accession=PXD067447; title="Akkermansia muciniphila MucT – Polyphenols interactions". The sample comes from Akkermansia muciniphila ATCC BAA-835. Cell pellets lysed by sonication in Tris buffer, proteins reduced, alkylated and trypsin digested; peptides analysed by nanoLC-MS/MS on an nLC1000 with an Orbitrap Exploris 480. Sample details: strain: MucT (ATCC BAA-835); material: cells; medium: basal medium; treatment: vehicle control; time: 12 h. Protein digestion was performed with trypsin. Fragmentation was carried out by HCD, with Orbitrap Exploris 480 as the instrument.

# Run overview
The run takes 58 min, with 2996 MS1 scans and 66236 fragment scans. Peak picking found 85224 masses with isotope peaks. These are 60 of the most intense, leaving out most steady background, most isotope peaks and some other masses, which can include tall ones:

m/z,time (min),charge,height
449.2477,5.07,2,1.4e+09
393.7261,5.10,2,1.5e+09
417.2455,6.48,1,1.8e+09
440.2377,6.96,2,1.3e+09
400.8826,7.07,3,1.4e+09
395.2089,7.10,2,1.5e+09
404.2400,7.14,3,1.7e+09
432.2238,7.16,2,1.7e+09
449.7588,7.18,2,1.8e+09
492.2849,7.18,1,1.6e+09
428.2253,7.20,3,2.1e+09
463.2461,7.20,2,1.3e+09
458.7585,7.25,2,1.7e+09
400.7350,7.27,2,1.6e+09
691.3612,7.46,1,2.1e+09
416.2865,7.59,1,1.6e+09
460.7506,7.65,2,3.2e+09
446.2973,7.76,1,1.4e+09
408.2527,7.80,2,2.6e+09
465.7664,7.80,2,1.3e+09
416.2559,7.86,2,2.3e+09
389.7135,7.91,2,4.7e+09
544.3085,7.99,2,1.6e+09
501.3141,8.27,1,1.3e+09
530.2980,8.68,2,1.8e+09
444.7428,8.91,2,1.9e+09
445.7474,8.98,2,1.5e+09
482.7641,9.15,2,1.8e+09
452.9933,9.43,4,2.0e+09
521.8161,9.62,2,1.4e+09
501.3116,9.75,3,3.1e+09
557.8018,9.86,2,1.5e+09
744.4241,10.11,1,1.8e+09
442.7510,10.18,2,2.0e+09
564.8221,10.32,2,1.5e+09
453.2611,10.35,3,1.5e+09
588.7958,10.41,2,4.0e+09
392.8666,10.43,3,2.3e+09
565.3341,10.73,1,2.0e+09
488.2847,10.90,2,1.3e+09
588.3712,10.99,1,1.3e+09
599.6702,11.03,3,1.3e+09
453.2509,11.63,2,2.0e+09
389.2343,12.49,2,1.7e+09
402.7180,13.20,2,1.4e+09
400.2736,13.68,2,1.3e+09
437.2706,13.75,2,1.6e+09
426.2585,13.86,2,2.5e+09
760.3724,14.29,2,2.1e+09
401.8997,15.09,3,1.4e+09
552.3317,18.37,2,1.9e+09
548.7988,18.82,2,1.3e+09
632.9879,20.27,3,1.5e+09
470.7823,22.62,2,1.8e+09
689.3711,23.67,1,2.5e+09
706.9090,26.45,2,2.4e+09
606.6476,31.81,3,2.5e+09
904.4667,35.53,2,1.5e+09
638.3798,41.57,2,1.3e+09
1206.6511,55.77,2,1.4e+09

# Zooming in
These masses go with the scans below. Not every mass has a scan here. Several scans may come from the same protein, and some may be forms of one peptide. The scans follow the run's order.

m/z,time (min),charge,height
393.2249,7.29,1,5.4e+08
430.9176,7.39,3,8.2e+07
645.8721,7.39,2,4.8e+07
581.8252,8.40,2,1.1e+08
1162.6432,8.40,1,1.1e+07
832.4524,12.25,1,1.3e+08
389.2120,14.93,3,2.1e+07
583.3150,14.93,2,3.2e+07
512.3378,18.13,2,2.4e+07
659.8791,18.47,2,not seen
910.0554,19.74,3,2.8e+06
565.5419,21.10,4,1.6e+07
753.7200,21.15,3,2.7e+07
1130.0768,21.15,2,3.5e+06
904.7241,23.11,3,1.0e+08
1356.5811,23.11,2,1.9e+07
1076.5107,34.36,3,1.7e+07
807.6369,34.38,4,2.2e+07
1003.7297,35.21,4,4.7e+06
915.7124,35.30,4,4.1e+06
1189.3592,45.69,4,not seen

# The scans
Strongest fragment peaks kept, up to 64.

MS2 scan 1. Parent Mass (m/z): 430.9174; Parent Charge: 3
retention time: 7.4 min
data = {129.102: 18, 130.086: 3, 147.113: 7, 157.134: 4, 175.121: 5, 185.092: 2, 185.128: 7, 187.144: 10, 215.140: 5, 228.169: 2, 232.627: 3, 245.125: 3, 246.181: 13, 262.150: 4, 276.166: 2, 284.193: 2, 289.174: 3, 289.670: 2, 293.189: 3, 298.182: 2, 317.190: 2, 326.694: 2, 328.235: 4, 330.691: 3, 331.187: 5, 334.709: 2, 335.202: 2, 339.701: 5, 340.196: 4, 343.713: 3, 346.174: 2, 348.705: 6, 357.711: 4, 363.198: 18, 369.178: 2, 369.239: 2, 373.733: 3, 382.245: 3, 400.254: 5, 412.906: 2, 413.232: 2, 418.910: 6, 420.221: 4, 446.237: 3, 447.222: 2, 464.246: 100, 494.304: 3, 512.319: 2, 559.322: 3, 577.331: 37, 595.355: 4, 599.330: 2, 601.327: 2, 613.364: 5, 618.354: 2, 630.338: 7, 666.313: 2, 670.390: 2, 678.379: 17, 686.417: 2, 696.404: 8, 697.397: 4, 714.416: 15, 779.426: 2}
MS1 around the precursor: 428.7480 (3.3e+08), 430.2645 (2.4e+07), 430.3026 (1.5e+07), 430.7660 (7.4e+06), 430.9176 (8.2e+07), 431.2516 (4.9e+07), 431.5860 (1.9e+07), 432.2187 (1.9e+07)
Matched peaks:
129.10: b2^2
175.12: y1
185.09: PS internal
187.14: TI-CO internal
215.14: TI internal
232.63: y4^2
245.13: y2-NH3
262.15: y2
298.18: b6-H2O^2
328.24: b3
330.69: y6-H2O^2
346.17: y3-NH3
348.71: b7-H2O^2
357.71: b7^2
363.20: y3
446.24: y4-H2O
447.22: y4-NH3
464.25: y4
494.30: b5-H2O
512.32: b5
559.32: y5-H2O
577.33: y5
595.36: b6-H2O
613.36: b6
678.38: y6
686.42: a7
696.40: b7-H2O
714.42: b7
779.43: y7
Proposed sequence: KKAPSTTITTSR
ID confidence: 99%
From: Uncharacterized protein (Amuc_1910, B2UNK8)

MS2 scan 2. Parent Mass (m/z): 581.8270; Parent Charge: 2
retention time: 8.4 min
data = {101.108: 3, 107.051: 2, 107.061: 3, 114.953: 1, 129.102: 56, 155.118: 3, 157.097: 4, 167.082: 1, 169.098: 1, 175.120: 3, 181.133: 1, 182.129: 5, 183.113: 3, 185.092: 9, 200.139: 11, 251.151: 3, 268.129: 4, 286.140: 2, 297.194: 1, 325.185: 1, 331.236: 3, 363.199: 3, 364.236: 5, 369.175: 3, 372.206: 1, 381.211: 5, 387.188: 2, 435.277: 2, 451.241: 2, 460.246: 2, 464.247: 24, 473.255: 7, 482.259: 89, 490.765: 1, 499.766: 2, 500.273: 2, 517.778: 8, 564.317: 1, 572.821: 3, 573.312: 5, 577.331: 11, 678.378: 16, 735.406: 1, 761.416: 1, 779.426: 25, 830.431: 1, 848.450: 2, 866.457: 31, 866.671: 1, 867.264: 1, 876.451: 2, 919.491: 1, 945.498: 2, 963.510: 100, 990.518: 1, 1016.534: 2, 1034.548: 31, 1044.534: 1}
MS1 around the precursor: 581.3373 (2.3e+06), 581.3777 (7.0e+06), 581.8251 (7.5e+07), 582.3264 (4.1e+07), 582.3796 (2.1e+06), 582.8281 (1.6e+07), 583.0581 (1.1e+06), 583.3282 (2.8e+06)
Compared with scan 1, this peptide measures about 128.09 Da lighter. The peaks in common include scan 1's y1, y3, y4, y5, y6 and y7. Shifted by that mass: scan 1's b3 to 200.14 (b2 here).
Matched peaks:
101.11: a1
157.10: PS-CO internal
167.08: PS-H2O internal
169.10: AP internal
175.12: y1
182.13: b2-H2O
183.11: b2-NH3
185.09: PS internal
200.14: b2
268.13: PST-H2O internal
286.14: PST internal
297.19: b3
363.20: y3
381.21: y7-H2O^2
387.19: PSTT internal
464.25: y4
473.26: y9-H2O^2
482.26: y9^2
500.27: PSTTI internal
517.78: y10^2
572.82: prec-H2O^2
573.31: prec-NH3^2
577.33: y5
678.38: y6
761.42: y7-H2O
779.43: y7
848.45: y8-H2O
866.46: y8
945.50: y9-H2O
963.51: y9
1016.53: y10-H2O
1034.55: y10
Proposed sequence: KAPSTTITTSR
ID confidence: 99%
From: Uncharacterized protein (Amuc_1910, B2UNK8)

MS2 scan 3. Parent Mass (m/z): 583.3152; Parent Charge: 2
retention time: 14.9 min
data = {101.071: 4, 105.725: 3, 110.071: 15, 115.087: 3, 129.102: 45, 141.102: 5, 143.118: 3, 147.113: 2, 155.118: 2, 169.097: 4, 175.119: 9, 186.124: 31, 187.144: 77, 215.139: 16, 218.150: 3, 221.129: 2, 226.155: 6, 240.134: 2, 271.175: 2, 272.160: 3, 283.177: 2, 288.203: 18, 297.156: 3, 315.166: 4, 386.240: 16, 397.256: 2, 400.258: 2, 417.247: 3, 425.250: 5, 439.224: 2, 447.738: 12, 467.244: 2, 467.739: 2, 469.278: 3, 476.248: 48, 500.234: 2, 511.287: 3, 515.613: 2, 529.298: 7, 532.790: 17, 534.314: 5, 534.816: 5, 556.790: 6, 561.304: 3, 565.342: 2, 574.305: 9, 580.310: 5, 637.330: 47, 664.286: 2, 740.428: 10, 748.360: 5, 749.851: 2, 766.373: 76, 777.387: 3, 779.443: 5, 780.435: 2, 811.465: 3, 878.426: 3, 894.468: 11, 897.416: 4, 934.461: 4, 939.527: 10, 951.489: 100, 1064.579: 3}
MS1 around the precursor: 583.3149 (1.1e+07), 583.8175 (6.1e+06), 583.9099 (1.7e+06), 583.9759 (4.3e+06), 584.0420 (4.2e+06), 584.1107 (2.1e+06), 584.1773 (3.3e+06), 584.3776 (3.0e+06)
Matched peaks:
175.12: y1
186.12: GK internal
187.14: a2
215.14: b2
271.18: y2-NH3
272.16: b3
288.20: y2
297.16: GKE-H2O internal
315.17: GKE internal
400.26: b4
417.25: y3
439.22: y7-NH3^2
447.74: y7^2
467.24: y8-H2O^2
467.74: y8-NH3^2
476.25: y8^2
511.29: b5-H2O
529.30: b5
532.79: y9^2
574.31: prec-H2O^2
580.31: y4
637.33: y5
748.36: y6-H2O
766.37: y6
878.43: b8
894.47: y7
934.46: y8-NH3
951.49: y8
1064.58: y9
Proposed sequence: TLGKEGYELR
ID confidence: 99%
From: beta-N-acetylhexosaminidase (Amuc_1924, B2UNM1)

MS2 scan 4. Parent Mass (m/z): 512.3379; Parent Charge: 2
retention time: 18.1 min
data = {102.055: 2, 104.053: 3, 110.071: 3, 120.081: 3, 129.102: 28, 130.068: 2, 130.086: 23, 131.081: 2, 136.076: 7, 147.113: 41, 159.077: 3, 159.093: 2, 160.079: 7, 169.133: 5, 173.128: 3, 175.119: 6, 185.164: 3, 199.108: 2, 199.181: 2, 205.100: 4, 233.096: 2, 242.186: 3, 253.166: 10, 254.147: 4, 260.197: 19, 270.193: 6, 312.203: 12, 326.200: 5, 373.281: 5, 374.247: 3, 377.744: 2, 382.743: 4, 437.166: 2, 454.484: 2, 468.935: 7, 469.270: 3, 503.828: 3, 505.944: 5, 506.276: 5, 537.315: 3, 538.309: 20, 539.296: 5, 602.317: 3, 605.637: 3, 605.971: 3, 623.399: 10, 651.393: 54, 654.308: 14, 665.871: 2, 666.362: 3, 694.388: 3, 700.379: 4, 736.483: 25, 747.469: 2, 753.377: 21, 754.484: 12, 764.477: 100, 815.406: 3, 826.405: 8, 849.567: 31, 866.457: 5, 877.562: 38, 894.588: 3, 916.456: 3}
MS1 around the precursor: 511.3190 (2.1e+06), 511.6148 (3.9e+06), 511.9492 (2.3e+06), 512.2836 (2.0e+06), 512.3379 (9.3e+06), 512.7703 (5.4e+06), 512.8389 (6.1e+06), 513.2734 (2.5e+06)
Matched peaks:
129.10: y1-H2O
130.09: y1-NH3
147.11: y1
242.19: y2-H2O
253.17: b2-NH3
260.20: y2
270.19: b2
326.20: b6^2
373.28: y3
377.74: y7^2
382.74: b7^2
503.83: prec-NH3^2
538.31: b5
623.40: a6
651.39: b6
736.48: a7
754.48: y7
764.48: b7
849.57: a8
877.56: b8
Proposed sequence: IRPNGILIK
ID confidence: 99%
From: beta-N-acetylhexosaminidase (Amuc_1924, B2UNM1)
Probably mixed in: MTPEEKKTWTDYYAKR (4+, m/z 512.50): y1 175.12, b2 233.10, y4 537.32, y5 700.38, y6 815.41, y7 916.46

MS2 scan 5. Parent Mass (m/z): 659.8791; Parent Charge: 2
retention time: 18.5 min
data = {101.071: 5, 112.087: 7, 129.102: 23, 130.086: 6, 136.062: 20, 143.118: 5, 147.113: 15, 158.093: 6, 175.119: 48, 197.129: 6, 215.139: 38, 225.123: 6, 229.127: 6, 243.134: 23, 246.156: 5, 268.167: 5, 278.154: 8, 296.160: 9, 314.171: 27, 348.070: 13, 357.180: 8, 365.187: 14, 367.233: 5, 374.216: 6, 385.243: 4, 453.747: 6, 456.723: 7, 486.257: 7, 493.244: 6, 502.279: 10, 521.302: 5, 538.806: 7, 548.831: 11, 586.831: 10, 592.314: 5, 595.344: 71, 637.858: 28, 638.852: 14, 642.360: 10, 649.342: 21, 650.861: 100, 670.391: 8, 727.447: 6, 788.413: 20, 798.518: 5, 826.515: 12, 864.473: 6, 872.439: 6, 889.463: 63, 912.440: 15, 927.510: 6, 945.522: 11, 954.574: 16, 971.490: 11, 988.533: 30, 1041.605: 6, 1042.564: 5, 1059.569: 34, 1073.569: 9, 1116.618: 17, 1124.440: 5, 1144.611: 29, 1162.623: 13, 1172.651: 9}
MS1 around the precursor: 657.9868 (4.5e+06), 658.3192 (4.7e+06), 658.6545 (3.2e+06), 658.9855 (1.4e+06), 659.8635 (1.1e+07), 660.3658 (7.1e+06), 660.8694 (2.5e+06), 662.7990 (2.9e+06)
Matched peaks:
101.07: Q immonium
112.09: R-NH3 immonium
129.10: y1-H2O
130.09: y1-NH3
147.11: y1
197.13: b2-H2O
215.14: b2
278.15: y2
365.19: y3
493.24: y4
521.30: b9^2
586.83: b10^2
592.31: y5
727.45: b6
798.52: a7
826.52: b7
954.57: b8
1041.61: b9
1172.65: b10
Proposed sequence: TLRDKLVQSMK
ID confidence: 99%
From: Uncharacterized protein (Amuc_1910, B2UNK8)
Probably mixed in: ELAVTRFQQAR (2+, m/z 659.86): y1 175.12, b2 243.13, y2 246.16, b3 314.17, y3 374.22, y5 649.34, b6 670.39, b8 945.52, b9 1073.57, b10 1144.61

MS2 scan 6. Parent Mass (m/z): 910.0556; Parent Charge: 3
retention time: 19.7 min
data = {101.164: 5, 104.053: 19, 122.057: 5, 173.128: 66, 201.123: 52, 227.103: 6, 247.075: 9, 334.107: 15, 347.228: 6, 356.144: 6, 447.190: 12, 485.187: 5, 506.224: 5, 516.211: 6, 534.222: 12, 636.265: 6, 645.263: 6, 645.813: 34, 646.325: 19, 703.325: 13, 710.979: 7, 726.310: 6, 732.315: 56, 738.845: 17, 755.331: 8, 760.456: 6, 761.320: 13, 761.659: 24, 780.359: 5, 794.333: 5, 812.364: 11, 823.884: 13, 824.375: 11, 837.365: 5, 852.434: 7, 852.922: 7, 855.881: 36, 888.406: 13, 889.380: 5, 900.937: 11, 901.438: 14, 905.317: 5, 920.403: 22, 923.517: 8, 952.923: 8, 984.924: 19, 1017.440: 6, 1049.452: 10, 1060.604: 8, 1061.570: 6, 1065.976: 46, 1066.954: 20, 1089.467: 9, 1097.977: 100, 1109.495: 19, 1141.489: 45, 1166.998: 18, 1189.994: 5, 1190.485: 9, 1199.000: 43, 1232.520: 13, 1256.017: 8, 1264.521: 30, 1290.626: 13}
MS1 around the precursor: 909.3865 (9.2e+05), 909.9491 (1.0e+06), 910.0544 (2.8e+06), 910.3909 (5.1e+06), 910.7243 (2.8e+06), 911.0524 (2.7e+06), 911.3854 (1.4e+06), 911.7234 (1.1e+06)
Matched peaks:
104.05: M immonium
173.13: a2
201.12: b2
227.10: PE internal
247.08: MD internal
334.11: MDS internal
356.14: PEE internal
447.19: b4
485.19: PEEE internal
516.21: b5-H2O
534.22: b5
645.81: y13^2
703.33: y14^2
738.85: y15^2
812.36: y16^2
823.88: y17-CH4SO^2
855.88: y17^2
888.41: y18-CH4SO^2
920.40: y18^2
952.92: y19-CH4SO^2
984.92: y19^2
1017.44: y20-CH4SO^2
1049.45: y20^2
1065.98: y21-CH4SO^2
1089.47: y21-NH3^2
1097.98: y21^2
1109.50: y22-CH4SO^2
1141.49: y22^2
1167.00: y23-CH4SO^2
1189.99: y23-H2O^2
1190.49: y23-NH3^2
1199.00: y23^2
1232.52: y24-CH4SO^2
1256.02: y24-NH3^2
1264.52: y24^2
1290.63: y13
Proposed sequence: SLMDSPEEESM(ox)ADGSSSSSAPRPAMR
ID confidence: 90%
From: Uncharacterized protein (Amuc_1910, B2UNK8)

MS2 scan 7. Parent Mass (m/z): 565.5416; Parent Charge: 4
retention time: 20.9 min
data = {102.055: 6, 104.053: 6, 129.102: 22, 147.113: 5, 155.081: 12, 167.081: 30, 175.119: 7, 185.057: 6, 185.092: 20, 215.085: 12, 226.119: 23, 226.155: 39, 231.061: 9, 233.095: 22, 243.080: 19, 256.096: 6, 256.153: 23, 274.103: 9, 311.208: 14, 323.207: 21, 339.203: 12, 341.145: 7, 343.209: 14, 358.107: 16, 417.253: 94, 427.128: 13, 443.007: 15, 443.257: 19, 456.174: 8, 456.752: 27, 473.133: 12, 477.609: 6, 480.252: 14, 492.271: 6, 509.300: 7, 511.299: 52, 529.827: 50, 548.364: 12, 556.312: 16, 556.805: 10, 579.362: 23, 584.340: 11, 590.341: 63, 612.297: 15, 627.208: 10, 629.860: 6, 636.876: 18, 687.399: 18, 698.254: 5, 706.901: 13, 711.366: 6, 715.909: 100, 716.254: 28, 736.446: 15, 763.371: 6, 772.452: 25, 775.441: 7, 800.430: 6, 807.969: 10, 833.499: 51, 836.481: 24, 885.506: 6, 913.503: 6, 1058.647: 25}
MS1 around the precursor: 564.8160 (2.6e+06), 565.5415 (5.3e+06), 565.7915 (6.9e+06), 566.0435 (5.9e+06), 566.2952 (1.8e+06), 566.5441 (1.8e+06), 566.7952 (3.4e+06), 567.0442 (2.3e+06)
Matched peaks:
102.06: a1
104.05: M immonium
155.08: PG internal
175.12: y1
226.12: PGA internal
226.16: PK internal
231.06: DD internal
233.10: a2
243.08: b2-H2O
256.15: y5^2
274.10: GTD internal
323.21: PKP internal
339.20: PGAI internal
341.15: DPGA internal
343.21: y3
358.11: b3-H2O
417.25: y8^2
473.13: b4-H2O
477.61: y14^3
511.30: y5
529.83: y10^2
579.36: y11^2
590.34: y18^3
627.21: b6-H2O
636.88: y12^2
687.40: y13^2
706.90: y14-H2O^2
715.91: y14^2
716.25: b7
736.45: y7
772.45: y15^2
807.97: y16^2
833.50: y8
836.48: y17^2
1058.65: y10
Proposed sequence: EMDDPGAIGTDVPKPPKPAPAR
ID confidence: 99%
From: Uncharacterized protein (Amuc_1910, B2UNK8)

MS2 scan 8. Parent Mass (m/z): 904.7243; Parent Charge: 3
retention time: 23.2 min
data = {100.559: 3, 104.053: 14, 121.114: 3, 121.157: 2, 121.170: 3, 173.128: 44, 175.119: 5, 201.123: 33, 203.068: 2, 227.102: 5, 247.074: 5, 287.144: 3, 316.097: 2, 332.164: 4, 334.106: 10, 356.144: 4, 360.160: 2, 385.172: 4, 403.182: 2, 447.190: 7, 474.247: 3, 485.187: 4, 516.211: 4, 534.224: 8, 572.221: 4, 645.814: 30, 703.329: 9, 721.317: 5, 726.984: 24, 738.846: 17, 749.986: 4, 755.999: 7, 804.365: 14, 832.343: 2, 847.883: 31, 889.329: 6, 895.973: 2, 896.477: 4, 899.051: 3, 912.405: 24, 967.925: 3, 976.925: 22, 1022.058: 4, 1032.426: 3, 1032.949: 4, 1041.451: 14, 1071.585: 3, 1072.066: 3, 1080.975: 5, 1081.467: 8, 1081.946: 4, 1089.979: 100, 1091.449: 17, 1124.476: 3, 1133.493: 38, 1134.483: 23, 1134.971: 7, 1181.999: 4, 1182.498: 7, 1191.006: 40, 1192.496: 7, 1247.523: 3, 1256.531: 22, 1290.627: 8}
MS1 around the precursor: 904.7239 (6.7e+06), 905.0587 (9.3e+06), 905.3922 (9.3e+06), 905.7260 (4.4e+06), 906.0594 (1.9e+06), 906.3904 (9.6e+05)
Relative to scan 6, this peptide measures about 15.99 Da lighter. Shared peaks include that scan's b2, b4, b5, y13, y13^2, y14^2 and y15^2. Shifted by that mass, divided by the ion's charge: that scan's y16^2 to 804.37, y17^2 to 847.88, y18^2 to 912.41, y19^2 to 976.93, y20^2 to 1041.45.
Matched peaks:
104.05: M immonium
173.13: a2
175.12: y1
201.12: b2
203.07: DS internal
227.10: PE internal
247.07: MD internal
316.10: MDS-H2O internal
332.16: b3
334.11: MDS internal
356.14: PEE internal
360.16: LMD internal
447.19: b4
474.25: y4
485.19: PEEE internal
516.21: b5-H2O
534.22: b5
572.22: PEEES internal
645.81: y13^2
703.33: y14^2
738.85: y15^2
804.37: y16^2
847.88: y17^2
899.05: prec-NH3^3
912.41: y18^2
967.93: y19-H2O^2
976.93: y19^2
1041.45: y20^2
1080.98: y21-H2O^2
1081.47: y21-NH3^2
1089.98: y21^2
1124.48: y22-H2O^2
1133.49: y22^2
1182.00: y23-H2O^2
1182.50: y23-NH3^2
1191.01: y23^2
1247.52: y24-H2O^2
1256.53: y24^2
1290.63: y13
Proposed sequence: SLMDSPEEESMADGSSSSSAPRPAMR
ID confidence: 99%
From: Uncharacterized protein (Amuc_1910, B2UNK8)

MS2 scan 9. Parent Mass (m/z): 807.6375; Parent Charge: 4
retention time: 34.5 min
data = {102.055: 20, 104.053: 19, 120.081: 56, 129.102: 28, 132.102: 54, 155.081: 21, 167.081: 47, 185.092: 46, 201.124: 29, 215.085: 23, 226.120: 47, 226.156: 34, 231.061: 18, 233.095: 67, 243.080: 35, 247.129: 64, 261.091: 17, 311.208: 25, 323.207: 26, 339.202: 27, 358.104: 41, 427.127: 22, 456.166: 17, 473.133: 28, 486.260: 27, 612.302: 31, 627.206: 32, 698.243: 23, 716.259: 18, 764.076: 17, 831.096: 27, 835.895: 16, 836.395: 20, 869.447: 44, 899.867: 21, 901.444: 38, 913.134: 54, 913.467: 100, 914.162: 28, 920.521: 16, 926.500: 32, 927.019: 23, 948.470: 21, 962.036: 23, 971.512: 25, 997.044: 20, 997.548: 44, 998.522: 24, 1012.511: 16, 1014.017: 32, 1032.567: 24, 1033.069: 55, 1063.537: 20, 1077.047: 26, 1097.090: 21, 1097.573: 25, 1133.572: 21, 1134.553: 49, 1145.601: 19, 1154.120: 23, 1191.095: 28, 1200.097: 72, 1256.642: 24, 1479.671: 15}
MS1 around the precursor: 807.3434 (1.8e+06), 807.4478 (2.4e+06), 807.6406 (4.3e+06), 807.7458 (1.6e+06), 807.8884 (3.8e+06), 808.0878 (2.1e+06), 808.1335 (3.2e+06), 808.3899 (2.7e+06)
Relative to scan 7, this peptide measures about 968.38 Da heavier. Shared peaks include scan 7's b7. Shifted by that mass, divided by the ion's charge: that scan's y5 to 1479.67 (y13 here), y8^2 to 901.44 (y16^2 here), y10^2 to 1014.02 (y18^2 here), y14^2 to 1200.10 (y22^2 here), y15^2 to 1256.64 (y23^2 here).
Matched peaks:
102.06: a1
104.05: M immonium
120.08: F immonium
132.10: y1
226.12: PGA internal
233.10: a2
243.08: b2-H2O
247.13: y2
261.09: b2
323.21: PKP internal
339.20: PGAI internal
358.10: b3-H2O
473.13: b4-H2O
627.21: b6-H2O
698.24: b7-H2O
716.26: b7
901.44: y16^2
913.13: y26^3
913.47: y26^3 M+1
1014.02: y18^2
1191.10: y22-H2O^2
1200.10: y22^2
1256.64: y23^2
1479.67: y13
Proposed sequence: EMDDPGAIGTDVPKPPKPAPARSDDFFEDI
ID confidence: 90%
From: Uncharacterized protein (Amuc_1910, B2UNK8)

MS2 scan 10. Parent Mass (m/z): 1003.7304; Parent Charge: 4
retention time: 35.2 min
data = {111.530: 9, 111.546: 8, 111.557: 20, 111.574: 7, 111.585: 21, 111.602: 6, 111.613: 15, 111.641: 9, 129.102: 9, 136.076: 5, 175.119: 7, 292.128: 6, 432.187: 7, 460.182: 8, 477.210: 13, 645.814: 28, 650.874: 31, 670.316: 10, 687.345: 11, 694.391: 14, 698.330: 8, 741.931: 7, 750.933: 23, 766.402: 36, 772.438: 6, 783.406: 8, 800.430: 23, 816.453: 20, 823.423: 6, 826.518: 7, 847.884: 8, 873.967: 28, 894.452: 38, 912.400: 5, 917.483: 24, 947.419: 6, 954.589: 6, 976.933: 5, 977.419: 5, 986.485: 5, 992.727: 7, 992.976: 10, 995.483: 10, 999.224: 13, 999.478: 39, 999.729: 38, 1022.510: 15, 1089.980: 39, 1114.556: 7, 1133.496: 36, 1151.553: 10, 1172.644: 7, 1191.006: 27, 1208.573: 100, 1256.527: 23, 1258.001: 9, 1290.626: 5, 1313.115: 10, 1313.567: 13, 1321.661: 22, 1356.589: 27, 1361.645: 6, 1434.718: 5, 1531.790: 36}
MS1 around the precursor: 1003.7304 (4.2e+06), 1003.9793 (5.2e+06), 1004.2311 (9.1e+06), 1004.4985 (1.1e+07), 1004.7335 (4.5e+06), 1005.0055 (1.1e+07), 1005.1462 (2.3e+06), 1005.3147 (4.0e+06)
Relative to scan 8, this peptide measures about 1299.74 Da heavier. Shared peaks include that scan's y13^2, y17^2, y18^2, y19^2, y21^2, y22^2, y23^2 and y24^2.
Matched peaks:
175.12: y1
645.81: y13^2
650.87: b11^2
694.39: b12^2
741.93: b13-H2O^2
750.93: b13^2
816.45: b14^2
826.52: b7
847.88: y17^2
873.97: b15^2
912.40: y18^2
917.48: b16^2
947.42: y27^3
976.93: y19^2
999.22: prec-H2O^4
999.48: prec-NH3^4
999.73: prec-NH3^4 M+1
1089.98: y21^2
1133.50: y22^2
1172.64: b10
1191.01: y23^2
1256.53: y24^2
1290.63: y13
1356.59: y26^2
1361.65: b24^2
Proposed sequence: TLRDKLVQSMKSLMDSPEEESMADGSSSSSAPRPAMR
ID confidence: 90%
From: Uncharacterized protein (Amuc_1910, B2UNK8)

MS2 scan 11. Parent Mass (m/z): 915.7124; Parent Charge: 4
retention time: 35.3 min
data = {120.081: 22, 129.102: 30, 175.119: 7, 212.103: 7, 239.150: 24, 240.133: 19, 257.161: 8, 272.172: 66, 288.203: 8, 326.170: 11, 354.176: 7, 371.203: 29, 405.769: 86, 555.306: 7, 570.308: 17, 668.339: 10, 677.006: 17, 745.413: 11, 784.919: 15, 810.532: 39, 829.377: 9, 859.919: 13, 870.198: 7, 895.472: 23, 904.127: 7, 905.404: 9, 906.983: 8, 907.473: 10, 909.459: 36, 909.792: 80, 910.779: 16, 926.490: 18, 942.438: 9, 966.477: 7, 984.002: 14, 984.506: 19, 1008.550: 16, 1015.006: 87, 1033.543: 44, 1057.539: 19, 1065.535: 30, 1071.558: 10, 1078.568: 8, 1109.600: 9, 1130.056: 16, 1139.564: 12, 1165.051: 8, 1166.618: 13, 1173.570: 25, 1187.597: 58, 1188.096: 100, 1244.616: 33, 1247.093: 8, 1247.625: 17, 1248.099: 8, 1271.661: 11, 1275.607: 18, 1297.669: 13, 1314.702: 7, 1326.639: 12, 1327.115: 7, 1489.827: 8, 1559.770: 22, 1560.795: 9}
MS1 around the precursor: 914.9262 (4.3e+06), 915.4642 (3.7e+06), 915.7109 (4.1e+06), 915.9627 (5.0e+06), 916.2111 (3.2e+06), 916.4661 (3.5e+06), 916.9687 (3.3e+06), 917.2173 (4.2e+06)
Matched peaks: no assignments
Proposed sequence: no confident match

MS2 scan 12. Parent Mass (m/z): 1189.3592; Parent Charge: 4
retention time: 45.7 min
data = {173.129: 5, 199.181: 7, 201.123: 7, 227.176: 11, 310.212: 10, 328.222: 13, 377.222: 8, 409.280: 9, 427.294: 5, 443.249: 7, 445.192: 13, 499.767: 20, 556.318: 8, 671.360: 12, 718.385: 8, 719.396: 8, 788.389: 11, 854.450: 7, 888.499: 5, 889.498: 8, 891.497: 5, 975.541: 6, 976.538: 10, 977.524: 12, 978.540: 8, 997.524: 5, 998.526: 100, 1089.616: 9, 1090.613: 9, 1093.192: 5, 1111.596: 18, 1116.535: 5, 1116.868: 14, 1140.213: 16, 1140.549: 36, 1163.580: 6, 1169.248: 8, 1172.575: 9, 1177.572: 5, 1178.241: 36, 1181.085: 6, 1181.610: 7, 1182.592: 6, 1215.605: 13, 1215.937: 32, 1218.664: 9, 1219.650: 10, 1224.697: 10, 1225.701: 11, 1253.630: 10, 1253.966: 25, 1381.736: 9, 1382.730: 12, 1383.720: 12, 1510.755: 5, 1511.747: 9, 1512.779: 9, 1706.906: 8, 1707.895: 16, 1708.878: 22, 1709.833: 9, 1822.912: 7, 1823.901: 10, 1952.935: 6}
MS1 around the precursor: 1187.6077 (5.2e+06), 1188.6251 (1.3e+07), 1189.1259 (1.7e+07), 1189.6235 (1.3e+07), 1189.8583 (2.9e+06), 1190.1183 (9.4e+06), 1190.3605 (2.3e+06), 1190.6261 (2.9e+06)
Matched peaks: no assignments
Proposed sequence: unidentified
Seems to contain ions of: IITVEDPVEYELSGINQVMVK (2+, m/z 1188.62): b2 227.18, b3 328.22, y3 377.22, b4 427.29, b6 671.36, y8 888.50

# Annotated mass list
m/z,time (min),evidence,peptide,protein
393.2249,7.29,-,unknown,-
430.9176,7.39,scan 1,KKAPSTTITTSR,Uncharacterized protein (B2UNK8)
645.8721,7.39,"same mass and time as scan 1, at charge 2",KKAPSTTITTSR,Uncharacterized protein (B2UNK8)
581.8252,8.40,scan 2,KAPSTTITTSR,Uncharacterized protein (B2UNK8)
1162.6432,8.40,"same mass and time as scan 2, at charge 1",KAPSTTITTSR,Uncharacterized protein (B2UNK8)
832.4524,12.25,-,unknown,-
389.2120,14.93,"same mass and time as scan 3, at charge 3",TLGKEGYELR,beta-N-acetylhexosaminidase (B2UNM1)
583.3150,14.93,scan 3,TLGKEGYELR,beta-N-acetylhexosaminidase (B2UNM1)
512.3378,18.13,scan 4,IRPNGILIK,beta-N-acetylhexosaminidase (B2UNM1)
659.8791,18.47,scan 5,TLRDKLVQSMK,Uncharacterized protein (B2UNK8)
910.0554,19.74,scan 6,SLMDSPEEESM(ox)ADGSSSSSAPRPAMR,Uncharacterized protein (B2UNK8)
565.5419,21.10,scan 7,EMDDPGAIGTDVPKPPKPAPAR,Uncharacterized protein (B2UNK8)
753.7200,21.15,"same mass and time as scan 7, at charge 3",EMDDPGAIGTDVPKPPKPAPAR,Uncharacterized protein (B2UNK8)
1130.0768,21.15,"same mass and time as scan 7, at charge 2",EMDDPGAIGTDVPKPPKPAPAR,Uncharacterized protein (B2UNK8)
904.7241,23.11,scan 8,SLMDSPEEESMADGSSSSSAPRPAMR,Uncharacterized protein (B2UNK8)
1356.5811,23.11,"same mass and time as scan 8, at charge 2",SLMDSPEEESMADGSSSSSAPRPAMR,Uncharacterized protein (B2UNK8)
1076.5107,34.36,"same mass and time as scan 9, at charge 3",EMDDPGAIGTDVPKPPKPAPARSDDFFEDI,Uncharacterized protein (B2UNK8)
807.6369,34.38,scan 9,EMDDPGAIGTDVPKPPKPAPARSDDFFEDI,Uncharacterized protein (B2UNK8)
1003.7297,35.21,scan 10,TLRDKLVQSMKSLMDSPEEESMADGSSSSSAPRPAMR,Uncharacterized protein (B2UNK8)
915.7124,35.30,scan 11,unknown,-
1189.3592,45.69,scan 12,unknown,-

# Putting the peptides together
- Scans 1, 2, 5, 6, 7, 8, 9 and 10: 7 peptides of Uncharacterized protein (Amuc_1910, B2UNK8). These scans cover residues 345-381 and 385-426 of its 426 residues.
- Scans 3 and 4: 2 peptides of beta-N-acetylhexosaminidase (Amuc_1924, B2UNM1). These scans cover residues 72-90 of its 664 residues.